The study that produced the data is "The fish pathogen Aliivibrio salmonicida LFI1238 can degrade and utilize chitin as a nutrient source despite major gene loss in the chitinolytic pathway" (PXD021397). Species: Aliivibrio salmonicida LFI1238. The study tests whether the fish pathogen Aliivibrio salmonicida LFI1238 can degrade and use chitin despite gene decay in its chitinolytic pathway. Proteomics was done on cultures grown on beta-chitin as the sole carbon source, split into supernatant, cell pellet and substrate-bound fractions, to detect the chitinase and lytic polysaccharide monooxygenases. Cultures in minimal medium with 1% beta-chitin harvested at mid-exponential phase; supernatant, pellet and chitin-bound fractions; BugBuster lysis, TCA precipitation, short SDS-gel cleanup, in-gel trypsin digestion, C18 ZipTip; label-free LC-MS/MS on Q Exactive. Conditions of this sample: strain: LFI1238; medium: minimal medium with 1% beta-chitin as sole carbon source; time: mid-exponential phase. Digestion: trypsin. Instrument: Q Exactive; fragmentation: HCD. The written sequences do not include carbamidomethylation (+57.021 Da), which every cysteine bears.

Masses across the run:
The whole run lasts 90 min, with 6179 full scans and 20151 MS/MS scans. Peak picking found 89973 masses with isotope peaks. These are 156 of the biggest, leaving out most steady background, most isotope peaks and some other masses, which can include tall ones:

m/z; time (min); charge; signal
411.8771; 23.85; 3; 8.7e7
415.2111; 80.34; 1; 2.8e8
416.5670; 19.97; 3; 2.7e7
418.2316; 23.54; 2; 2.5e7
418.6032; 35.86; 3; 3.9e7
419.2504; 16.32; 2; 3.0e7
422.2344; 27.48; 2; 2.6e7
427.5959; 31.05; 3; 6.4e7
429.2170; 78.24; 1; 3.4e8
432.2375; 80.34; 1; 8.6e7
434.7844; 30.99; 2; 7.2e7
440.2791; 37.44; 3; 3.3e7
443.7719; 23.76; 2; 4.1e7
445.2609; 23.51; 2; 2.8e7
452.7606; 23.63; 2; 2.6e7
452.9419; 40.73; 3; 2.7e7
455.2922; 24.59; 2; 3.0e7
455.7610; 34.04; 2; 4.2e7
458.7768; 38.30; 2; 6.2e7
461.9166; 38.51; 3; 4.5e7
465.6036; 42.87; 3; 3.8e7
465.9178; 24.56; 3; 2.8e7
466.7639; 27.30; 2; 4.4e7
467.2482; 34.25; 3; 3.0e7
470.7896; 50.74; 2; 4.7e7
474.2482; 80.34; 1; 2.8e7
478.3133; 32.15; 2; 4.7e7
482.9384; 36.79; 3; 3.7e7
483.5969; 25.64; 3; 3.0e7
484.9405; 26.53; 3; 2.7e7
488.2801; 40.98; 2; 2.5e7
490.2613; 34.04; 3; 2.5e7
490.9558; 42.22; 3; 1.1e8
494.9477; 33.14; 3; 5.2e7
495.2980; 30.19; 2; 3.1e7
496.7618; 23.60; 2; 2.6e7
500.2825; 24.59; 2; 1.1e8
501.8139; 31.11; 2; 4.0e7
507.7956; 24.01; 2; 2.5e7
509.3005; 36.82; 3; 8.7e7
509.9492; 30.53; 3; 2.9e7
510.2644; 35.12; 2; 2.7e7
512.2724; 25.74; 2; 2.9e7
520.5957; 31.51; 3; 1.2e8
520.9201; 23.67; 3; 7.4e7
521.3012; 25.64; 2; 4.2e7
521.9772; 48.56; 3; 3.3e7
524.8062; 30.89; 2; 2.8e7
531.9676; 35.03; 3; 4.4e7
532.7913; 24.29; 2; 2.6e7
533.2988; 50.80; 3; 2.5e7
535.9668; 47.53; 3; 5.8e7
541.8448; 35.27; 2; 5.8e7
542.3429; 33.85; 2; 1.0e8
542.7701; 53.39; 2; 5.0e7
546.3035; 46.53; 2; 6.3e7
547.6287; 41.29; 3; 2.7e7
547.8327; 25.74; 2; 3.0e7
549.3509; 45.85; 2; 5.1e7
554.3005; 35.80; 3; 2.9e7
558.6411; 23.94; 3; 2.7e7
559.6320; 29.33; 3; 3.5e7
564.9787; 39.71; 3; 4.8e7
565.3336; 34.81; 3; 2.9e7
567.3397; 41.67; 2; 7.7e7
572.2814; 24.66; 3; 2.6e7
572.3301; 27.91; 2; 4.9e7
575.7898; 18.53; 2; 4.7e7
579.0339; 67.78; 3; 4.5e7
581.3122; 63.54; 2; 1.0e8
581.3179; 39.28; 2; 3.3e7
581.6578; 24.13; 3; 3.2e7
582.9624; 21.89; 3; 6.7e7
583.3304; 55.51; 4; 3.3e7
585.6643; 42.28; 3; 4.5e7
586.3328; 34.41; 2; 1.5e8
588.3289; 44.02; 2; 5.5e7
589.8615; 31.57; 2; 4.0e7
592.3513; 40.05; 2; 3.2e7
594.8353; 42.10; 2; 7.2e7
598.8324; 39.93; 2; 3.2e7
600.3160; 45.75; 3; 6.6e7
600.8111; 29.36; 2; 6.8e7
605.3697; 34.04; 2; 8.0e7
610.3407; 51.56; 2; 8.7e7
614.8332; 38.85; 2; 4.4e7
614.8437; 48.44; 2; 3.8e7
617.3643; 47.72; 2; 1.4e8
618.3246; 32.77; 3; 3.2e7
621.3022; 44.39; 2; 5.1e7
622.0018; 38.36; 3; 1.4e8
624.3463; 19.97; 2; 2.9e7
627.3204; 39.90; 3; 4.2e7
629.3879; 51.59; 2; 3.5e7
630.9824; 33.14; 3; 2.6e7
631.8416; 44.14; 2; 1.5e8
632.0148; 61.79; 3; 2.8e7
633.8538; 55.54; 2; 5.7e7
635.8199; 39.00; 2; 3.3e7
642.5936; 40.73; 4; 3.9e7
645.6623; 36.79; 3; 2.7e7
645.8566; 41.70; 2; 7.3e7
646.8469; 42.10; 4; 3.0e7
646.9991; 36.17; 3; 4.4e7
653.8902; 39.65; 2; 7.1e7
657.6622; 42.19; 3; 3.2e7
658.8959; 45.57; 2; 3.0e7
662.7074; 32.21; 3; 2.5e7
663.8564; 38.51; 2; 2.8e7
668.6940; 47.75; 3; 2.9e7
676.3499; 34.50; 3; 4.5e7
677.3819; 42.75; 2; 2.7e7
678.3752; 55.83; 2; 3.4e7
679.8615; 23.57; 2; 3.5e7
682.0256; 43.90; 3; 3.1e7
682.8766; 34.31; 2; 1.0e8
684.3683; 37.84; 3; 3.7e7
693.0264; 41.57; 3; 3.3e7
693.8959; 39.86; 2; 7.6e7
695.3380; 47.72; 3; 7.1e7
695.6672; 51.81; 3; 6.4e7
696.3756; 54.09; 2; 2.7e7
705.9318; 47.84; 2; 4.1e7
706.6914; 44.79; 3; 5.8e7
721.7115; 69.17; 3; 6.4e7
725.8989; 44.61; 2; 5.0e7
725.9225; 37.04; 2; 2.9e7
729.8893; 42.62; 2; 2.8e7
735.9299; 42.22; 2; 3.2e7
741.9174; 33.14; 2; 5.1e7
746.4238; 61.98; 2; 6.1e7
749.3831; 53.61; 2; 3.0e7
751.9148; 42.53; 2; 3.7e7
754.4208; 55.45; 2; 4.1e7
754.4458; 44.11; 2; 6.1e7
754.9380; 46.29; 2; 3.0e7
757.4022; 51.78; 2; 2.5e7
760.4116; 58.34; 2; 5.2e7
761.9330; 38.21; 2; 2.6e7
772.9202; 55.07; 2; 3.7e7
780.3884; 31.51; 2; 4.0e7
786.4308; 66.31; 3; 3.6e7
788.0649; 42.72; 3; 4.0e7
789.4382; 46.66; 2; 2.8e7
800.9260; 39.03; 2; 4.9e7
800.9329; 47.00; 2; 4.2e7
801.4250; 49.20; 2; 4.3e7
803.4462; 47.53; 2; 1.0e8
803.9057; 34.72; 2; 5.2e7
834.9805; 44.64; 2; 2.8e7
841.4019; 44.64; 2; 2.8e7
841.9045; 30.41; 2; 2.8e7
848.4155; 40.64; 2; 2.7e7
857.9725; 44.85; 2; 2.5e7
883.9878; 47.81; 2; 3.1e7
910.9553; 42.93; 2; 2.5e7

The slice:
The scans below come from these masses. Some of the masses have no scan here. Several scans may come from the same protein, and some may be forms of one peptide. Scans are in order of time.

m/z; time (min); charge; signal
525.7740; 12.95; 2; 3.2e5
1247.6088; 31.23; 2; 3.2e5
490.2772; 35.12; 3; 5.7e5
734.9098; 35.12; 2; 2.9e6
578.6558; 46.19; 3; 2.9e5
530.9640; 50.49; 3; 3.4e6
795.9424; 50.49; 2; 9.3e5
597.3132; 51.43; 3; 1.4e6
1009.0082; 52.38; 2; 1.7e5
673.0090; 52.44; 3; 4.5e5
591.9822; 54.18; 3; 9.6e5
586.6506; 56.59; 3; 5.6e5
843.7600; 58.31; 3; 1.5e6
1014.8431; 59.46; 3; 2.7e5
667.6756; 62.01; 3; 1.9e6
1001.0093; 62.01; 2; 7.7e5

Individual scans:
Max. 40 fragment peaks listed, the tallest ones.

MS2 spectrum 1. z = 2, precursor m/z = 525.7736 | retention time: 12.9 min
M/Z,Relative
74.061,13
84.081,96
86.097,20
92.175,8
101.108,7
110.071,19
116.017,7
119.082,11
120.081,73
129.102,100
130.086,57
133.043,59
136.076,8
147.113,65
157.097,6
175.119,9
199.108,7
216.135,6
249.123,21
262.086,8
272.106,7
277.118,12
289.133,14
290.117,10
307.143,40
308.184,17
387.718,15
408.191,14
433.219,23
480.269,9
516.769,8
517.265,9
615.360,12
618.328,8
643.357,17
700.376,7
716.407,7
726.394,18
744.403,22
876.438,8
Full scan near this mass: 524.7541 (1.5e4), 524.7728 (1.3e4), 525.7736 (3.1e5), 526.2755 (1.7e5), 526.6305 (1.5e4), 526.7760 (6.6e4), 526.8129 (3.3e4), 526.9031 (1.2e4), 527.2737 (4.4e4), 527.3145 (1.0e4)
ID: FERPITCK
ID confidence: 99%
Ion assignments:
74.061 immonium T
84.081 immonium K-NH3
86.097 immonium L/I
101.108 immonium K
120.081 immonium F
129.102 y1-H2O
130.086 y1-NH3
133.043 immonium C(cam)
147.113 y1
249.123 a2
262.086 int. TC
277.118 b2
289.133 y2-H2O
290.117 y2-NH3
307.143 y2
387.718 y6²⁺
408.191 y3
433.219 b3
516.769 p-H2O²⁺
517.265 p-NH3²⁺
615.360 a5
618.328 y5
643.357 b5
716.407 a6
726.394 b6-H2O
744.403 b6

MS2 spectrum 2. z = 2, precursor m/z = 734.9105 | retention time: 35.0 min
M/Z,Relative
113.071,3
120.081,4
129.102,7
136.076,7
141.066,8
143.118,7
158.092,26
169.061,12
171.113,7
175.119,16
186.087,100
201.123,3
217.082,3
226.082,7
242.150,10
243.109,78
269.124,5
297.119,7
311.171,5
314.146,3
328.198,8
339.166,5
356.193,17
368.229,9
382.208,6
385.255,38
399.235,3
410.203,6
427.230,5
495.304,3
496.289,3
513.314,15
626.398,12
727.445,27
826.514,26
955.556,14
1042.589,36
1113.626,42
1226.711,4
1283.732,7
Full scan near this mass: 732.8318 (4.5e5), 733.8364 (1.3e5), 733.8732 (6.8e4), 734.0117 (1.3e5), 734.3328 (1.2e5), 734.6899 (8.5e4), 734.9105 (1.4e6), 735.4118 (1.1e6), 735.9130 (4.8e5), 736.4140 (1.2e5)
ID: NAGLASEVTLQPLR
ID confidence: 99%
Ion assignments:
143.118 int. GL-CO
158.092 a2
169.061 b2-NH3
171.113 int. GL
175.119 y1
186.087 b2
201.123 int. VT
217.082 int. SE
226.082 b3-NH3
242.150 int. LQ
243.109 b3
328.198 a4
339.166 b4-NH3
356.193 b4
368.229 y3-NH3
385.255 y3
399.235 a5
410.203 b5-NH3
427.230 b5
495.304 y4-H2O
496.289 y4-NH3
513.314 y4
626.398 y5
727.445 y6
826.514 y7
955.556 y8
1042.589 y9
1113.626 y10
1226.711 y11
1283.732 y12

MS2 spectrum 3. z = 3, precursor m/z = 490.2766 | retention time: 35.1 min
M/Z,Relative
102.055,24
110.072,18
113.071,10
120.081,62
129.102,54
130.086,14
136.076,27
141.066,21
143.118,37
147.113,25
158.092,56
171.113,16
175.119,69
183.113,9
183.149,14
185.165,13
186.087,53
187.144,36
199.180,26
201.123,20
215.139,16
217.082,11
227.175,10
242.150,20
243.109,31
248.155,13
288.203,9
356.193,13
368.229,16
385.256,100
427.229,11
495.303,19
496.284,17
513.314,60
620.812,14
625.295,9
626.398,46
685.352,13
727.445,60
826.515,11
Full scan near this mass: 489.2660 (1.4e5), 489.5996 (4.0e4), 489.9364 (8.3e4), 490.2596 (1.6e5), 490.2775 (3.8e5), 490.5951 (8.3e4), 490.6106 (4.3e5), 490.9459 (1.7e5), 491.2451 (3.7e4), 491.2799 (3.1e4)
Same neutral mass as scan 2, in a different charge state and at about the same time. The peaks in common include that scan's b4, b5, y1, y3, y4, y5, y6 and y7.
ID: NAGLASEVTLQPLR
ID confidence: 99%
Ion assignments:
102.055 immonium E
143.118 int. GL-CO
158.092 a2
171.113 int. GL
175.119 y1
183.113 int. VT-H2O
186.087 b2
187.144 int. TL-CO
201.123 int. VT
215.139 int. TL
217.082 int. SE
242.150 int. LQ
243.109 b3
288.203 y2
356.193 b4
368.229 y3-NH3
385.256 y3
427.229 b5
495.303 y4-H2O
496.284 y4-NH3
513.314 y4
625.295 b7-H2O
626.398 y5
727.445 y6
826.515 y7

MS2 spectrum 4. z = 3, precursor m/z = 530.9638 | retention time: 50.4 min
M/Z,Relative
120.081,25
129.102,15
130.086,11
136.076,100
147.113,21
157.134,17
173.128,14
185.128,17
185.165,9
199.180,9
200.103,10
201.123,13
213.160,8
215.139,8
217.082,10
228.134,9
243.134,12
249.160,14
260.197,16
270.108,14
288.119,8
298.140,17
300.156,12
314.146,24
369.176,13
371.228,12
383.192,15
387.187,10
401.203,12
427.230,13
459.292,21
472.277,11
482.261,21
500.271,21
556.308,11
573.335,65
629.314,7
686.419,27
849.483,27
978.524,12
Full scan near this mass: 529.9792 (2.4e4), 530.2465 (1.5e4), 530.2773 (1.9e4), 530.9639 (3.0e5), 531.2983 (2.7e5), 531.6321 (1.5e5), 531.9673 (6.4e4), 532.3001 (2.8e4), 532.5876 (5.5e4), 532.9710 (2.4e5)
ID: LADTVIEYLNAQIK
ID confidence: 99%
Ion assignments:
129.102 y1-H2O
130.086 y1-NH3
136.076 immonium Y
147.113 y1
157.134 a2
173.128 int. TV-CO
185.128 b2
185.165 int. VI-CO
200.103 int. AQ
201.123 int. TV
213.160 int. VI
215.139 int. IE-CO
217.082 int. DT
228.134 int. LN
243.134 int. IE
260.197 y2
270.108 int. ADT-H2O
288.119 int. ADT
300.156 b3
314.146 int. NAQ
371.228 y3-NH3
383.192 b4-H2O
387.187 int. ADTV
401.203 b4
427.230 int. LNAQ
459.292 y4
472.277 a5
482.261 b5-H2O
500.271 b5
556.308 y5-NH3
573.335 y5
686.419 y6
849.483 y7
978.524 y8

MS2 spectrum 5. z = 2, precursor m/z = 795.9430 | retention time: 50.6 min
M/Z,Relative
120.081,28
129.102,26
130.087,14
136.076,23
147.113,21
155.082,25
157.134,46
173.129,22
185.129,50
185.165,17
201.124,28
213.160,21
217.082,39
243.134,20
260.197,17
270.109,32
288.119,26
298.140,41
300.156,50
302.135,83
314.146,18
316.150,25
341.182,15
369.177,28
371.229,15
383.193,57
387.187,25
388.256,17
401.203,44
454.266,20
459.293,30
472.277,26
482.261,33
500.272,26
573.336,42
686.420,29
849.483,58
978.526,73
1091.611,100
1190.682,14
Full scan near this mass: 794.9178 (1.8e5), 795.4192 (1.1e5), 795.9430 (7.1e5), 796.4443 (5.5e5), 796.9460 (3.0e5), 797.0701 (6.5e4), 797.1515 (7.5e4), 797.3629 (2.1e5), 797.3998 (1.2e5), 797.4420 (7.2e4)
The same neutral mass as scan 4, in a different charge state and at about the same time. The peaks in common include scan 4's b5, y1, y2, y4, y5, y6, y7 and y8.
ID: LADTVIEYLNAQIK
ID confidence: 99%
Ion assignments:
129.102 y1-H2O
130.087 y1-NH3
136.076 immonium Y
147.113 y1
157.134 a2
173.129 int. TV-CO
185.129 b2
185.165 int. VI-CO
201.124 int. TV
213.160 int. VI
217.082 int. DT
243.134 int. IE
260.197 y2
270.109 int. ADT-H2O
288.119 int. ADT
298.140 int. DTV-H2O
300.156 b3
314.146 int. NAQ
316.150 int. DTV
371.229 y3-NH3
383.193 b4-H2O
387.187 int. ADTV
388.256 y3
401.203 b4
459.293 y4
472.277 a5
482.261 b5-H2O
500.272 b5
573.336 y5
686.420 y6
849.483 y7
978.526 y8
1091.611 y9
1190.682 y10

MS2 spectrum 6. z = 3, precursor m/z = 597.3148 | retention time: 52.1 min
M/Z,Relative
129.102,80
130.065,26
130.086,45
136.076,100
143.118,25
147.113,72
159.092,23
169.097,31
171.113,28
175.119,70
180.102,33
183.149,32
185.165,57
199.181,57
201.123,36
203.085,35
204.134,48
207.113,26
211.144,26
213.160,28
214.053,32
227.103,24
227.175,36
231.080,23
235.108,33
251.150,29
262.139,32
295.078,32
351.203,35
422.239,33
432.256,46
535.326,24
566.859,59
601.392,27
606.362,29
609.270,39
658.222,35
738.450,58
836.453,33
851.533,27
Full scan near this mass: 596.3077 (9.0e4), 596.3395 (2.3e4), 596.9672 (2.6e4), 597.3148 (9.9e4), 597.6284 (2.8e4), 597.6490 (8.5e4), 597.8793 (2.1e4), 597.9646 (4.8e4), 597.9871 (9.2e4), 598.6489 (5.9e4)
ID: M[+15.9949]M[+15.9949]YAEPAILHLLLDK
ID confidence: 99%
Ion assignments:
129.102 y1-H2O
130.086 y1-NH3
136.076 immonium Y
147.113 y1
231.080 b2-CH4SO
262.139 y2
295.078 b2
566.859 y10²⁺
601.392 y5
658.222 b5
738.450 y6
851.533 y7

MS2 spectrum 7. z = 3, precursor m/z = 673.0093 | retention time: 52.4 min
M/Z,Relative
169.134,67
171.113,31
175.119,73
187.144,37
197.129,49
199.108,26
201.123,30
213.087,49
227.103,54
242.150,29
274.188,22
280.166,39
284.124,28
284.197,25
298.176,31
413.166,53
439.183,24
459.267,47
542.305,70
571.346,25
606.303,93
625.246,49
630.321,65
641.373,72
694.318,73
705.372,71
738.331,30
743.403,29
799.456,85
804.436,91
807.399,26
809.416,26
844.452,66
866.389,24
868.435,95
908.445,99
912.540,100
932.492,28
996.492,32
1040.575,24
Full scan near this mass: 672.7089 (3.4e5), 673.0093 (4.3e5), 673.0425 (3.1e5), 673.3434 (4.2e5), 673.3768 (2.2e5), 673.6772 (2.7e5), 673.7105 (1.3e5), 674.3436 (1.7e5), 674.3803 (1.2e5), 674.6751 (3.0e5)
ID: IGIPDPEGELQYVM[+15.9949]NAVR
ID confidence: 99%
Ion assignments:
171.113 b2
175.119 y1
274.188 y2
284.124 int. PEG
284.197 b3
413.166 int. PEGE
439.183 int. PDPE
459.267 y4
542.305 y5-CH4SO
606.303 y5
625.246 int. PDPEGE
641.373 y6-CH4SO
705.372 y6
804.436 y7-CH4SO
868.435 y7
908.445 b9
932.492 y8-CH4SO
996.492 y8
Looks chimeric with: KLDTILDIPVTISM[+15.9949]EVGR, 3+, precursor 672.71. Ions: b5 571.346, y6 694.318, b7 799.456, y7 807.399, b8 912.540

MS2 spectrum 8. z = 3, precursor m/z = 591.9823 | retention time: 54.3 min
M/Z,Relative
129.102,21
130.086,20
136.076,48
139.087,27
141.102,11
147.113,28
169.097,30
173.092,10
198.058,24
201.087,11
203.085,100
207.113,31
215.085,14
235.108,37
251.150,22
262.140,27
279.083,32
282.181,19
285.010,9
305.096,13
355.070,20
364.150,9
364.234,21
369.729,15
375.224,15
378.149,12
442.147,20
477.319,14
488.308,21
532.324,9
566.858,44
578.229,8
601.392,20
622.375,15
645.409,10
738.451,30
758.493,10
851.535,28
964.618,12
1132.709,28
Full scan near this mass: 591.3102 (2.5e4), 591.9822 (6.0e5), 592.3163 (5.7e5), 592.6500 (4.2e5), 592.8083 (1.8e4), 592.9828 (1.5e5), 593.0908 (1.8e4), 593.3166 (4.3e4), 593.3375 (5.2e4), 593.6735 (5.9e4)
Against scan 6, this peptide measures about 16.00 Da lighter. The peaks in common include scan 6's y1, y2, y5, y6, y7 and y10²⁺. Shifted by that mass: scan 6's b2 to 279.083.
ID: M[+15.9949]MYAEPAILHLLLDK
ID confidence: 55%
Other possibilities: MM[+15.9949]YAEPAILHLLLDK (40%)
The site of the modification is ambiguous.
Ion assignments for the leading candidate:
129.102 y1-H2O
130.086 y1-NH3
136.076 immonium Y
141.102 int. PA-CO
147.113 y1
169.097 int. PA
173.092 int. AE-CO
201.087 int. AE
207.113 int. YA-CO
215.085 b2-CH4SO
235.108 int. YA
251.150 int. LH
262.140 y2
279.083 b2
282.181 int. PAI
364.150 int. YAE
364.234 int. ILH
369.729 y6²⁺
375.224 y3
378.149 b3-CH4SO
442.147 b3
477.319 int. ILHL
488.308 y4
532.324 int. PAILH
566.858 y10²⁺
578.229 b5-CH4SO
601.392 y5
622.375 y11-H2O²⁺
645.409 int. PAILHL
738.451 y6
851.535 y7
964.618 y8
1132.709 y10

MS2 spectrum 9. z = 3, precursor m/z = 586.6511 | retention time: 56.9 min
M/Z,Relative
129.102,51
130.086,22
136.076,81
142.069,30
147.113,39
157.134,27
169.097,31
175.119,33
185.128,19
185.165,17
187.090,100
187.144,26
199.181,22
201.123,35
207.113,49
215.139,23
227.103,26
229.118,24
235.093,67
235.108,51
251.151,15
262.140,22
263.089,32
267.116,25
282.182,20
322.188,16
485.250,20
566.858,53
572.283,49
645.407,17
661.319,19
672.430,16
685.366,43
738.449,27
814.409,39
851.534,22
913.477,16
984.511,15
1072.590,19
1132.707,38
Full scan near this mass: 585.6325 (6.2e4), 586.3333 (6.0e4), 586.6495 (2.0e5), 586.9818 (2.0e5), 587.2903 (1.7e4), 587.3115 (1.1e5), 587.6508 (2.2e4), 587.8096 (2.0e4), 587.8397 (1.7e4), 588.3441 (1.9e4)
Against scan 6, this peptide measures about 31.99 Da lighter. The peaks in common include that scan's y1, y2, y6, y7 and y10²⁺. Moved by the same mass: scan 6's b2 to 263.089.
ID: MMYAEPAILHLLLDK
ID confidence: 90%
Ion assignments:
129.102 y1-H2O
130.086 y1-NH3
136.076 immonium Y
147.113 y1
235.093 a2
262.140 y2
263.089 b2
282.182 int. PAI
566.858 y10²⁺
645.407 int. PAILHL
738.449 y6
851.534 y7
1132.707 y10

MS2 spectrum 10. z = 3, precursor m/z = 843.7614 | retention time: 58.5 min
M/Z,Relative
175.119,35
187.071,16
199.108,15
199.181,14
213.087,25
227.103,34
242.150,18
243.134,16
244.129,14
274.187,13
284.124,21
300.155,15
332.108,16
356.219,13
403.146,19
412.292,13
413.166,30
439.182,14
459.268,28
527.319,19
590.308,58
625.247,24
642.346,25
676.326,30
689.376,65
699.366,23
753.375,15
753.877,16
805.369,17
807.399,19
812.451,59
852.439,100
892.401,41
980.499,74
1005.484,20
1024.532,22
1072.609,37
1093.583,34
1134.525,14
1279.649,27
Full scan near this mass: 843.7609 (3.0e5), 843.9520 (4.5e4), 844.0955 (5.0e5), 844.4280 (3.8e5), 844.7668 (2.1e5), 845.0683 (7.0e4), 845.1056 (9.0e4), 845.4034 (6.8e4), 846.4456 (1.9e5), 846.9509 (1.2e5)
Compared with scan 7, the neutral mass is about 512.26 Da heavier. The peaks in common include scan 7's y1, y2 and y4.
ID: ADVDKIGIPDPEGELQYVMNAVR
ID confidence: 99%
Ion assignments:
175.119 y1
187.071 b2
199.108 int. PE-CO
213.087 int. PD
227.103 int. PE
242.150 int. LQ
243.134 int. EL
244.129 int. DK
274.187 y2
284.124 int. PEG
300.155 int. GEL
412.292 int. KIGI
413.166 int. PEGE
439.182 int. PDPE
459.268 y4
590.308 y5
625.247 int. PDPEGE
642.346 b6
689.376 y6
699.366 b7
753.375 y13²⁺
753.877 y13²⁺ 13C
812.451 b8
852.439 y7
980.499 y8
1024.532 b10
1093.583 y9
1279.649 y11
Looks chimeric with: LIELVEESGIAELEISEGEESVR, 3+, precursor 844.09. Ions: b3 356.219, y6 676.326, y7 805.369, y8 892.401, y9 1005.484, y10 1134.525

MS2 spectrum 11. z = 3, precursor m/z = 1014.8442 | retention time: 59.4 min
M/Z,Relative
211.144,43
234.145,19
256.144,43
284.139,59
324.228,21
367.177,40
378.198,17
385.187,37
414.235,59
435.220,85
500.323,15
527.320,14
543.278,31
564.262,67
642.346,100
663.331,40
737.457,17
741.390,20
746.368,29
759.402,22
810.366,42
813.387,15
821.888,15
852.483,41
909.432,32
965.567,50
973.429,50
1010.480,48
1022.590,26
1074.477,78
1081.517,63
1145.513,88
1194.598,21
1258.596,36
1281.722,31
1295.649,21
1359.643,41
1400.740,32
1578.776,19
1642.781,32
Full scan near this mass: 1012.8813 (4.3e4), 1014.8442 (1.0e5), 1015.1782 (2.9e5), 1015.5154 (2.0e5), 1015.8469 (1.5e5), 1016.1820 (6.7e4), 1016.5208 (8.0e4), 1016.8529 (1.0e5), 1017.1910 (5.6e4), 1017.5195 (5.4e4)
ID: DLKGEVPLIGFSGSPWTLATYM[+15.9949]VEGGSSK
ID confidence: 99%
Ion assignments:
211.144 int. PL
234.145 y2
256.144 int. PW-CO
284.139 int. PW
324.228 int. PLI
367.177 int. PWT-H2O
378.198 y4
385.187 int. PWT
414.235 b4
435.220 y5
543.278 b5
564.262 y6
642.346 b6
663.331 y7
746.368 y8-CH4SO
810.366 y8
821.888 y15²⁺
852.483 b8
909.432 y9-CH4SO
965.567 b9
973.429 y9
1010.480 y10-CH4SO
1022.590 b10
1074.477 y10
1081.517 y11-CH4SO
1145.513 y11
1194.598 y12-CH4SO
1258.596 y12
1295.649 b24-H2O²⁺
1359.643 y13
1400.740 b14
1578.776 y15-CH4SO
1642.781 y15

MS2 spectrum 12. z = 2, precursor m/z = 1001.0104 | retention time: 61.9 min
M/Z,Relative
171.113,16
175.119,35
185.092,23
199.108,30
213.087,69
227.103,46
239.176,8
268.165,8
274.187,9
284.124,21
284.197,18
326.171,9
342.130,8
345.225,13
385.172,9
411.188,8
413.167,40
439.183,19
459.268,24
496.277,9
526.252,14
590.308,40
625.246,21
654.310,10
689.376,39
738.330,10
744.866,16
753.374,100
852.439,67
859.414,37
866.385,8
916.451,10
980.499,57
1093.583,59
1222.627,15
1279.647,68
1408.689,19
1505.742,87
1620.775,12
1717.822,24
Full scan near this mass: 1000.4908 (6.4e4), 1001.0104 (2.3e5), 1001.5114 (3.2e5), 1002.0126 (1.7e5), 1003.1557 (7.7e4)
Relative to scan 7, this peptide measures about 16.00 Da lighter. Shared peaks include scan 7's b2, b3, y1, y2 and y4. Moved by the same mass: scan 7's y5 to 590.308, y6 to 689.376, y7 to 852.439, y8 to 980.499.
ID: IGIPDPEGELQYVMNAVR
ID confidence: 99%
Ion assignments:
171.113 b2
175.119 y1
185.092 int. PD-CO
199.108 int. PE-CO
213.087 int. PD
227.103 int. PE
268.165 int. GIP
274.187 y2
284.124 int. PEG
284.197 b3
326.171 int. IPD
342.130 int. DPE
345.225 y3
413.167 int. PEGE
439.183 int. PDPE
459.268 y4
496.277 b5
526.252 int. PEGEL
590.308 y5
625.246 int. PDPEGE
654.310 int. PEGELQ
689.376 y6
744.866 y13-NH3²⁺
753.374 y13²⁺
852.439 y7
859.414 y15²⁺
980.499 y8
1093.583 y9
1222.627 y10
1279.647 y11
1408.689 y12
1505.742 y13
1620.775 y14
1717.822 y15

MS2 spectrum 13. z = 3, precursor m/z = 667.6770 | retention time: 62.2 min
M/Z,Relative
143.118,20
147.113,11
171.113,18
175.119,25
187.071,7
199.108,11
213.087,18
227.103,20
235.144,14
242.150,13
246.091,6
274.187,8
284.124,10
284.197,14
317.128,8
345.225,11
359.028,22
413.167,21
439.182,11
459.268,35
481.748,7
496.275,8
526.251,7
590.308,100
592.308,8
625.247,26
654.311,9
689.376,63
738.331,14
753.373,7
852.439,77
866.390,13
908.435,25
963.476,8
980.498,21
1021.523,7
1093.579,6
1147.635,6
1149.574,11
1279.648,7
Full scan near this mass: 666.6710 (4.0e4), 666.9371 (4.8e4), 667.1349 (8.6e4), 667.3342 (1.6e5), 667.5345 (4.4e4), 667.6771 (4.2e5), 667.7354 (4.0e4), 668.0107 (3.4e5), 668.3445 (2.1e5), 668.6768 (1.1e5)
Same neutral mass as scan 12, in a different charge state and at about the same time. Recurring here: scan 12's y4, y5, y6, y7, y8, y9, y11 and y13²⁺.
ID: IGIPDPEGELQYVMNAVR
ID confidence: 99%
Ion assignments:
143.118 a2
171.113 b2
175.119 y1
187.071 int. EG
199.108 int. PE-CO
213.087 int. PD
227.103 int. PE
242.150 int. LQ
246.091 int. MN
274.187 y2
284.124 int. PEG
284.197 b3
317.128 int. MNA
345.225 y3
413.167 int. PEGE
439.182 int. PDPE
459.268 y4
496.275 b5
526.251 int. PEGEL
590.308 y5
625.247 int. PDPEGE
654.311 int. PEGELQ
689.376 y6
753.373 y13²⁺
852.439 y7
908.435 b9
963.476 y8-NH3
980.498 y8
1021.523 b10
1093.579 y9
1149.574 b11
1279.648 y11

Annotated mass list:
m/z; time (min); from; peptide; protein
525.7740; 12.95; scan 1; FERPITCK; hemE
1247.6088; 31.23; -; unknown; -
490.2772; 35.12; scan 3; NAGLASEVTLQPLR; hemE
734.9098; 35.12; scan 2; NAGLASEVTLQPLR; hemE
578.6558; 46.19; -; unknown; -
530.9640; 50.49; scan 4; LADTVIEYLNAQIK; hemE
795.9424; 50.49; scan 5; LADTVIEYLNAQIK; hemE
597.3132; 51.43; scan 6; M[+15.9949]M[+15.9949]YAEPAILHLLLDK; hemE
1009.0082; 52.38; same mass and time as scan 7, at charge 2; IGIPDPEGELQYVM[+15.9949]NAVR; hemE
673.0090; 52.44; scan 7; IGIPDPEGELQYVM[+15.9949]NAVR; hemE
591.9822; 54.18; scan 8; M[+15.9949]MYAEPAILHLLLDK (site uncertain); hemE
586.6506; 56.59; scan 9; MMYAEPAILHLLLDK; hemE
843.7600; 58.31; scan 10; ADVDKIGIPDPEGELQYVMNAVR; hemE
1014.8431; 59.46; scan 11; DLKGEVPLIGFSGSPWTLATYM[+15.9949]VEGGSSK; hemE
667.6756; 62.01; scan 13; IGIPDPEGELQYVMNAVR; hemE
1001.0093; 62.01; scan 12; IGIPDPEGELQYVMNAVR; hemE

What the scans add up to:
- Scans 1, 2, 3, 4, 5, 6, 7, 8, 9, 10, 11, 12 and 13: 7 peptides of Uroporphyrinogen decarboxylase (hemE, B6ENB7). These scans cover residues 52-65, 99-129, 134-162 and 170-198 of its 355 residues.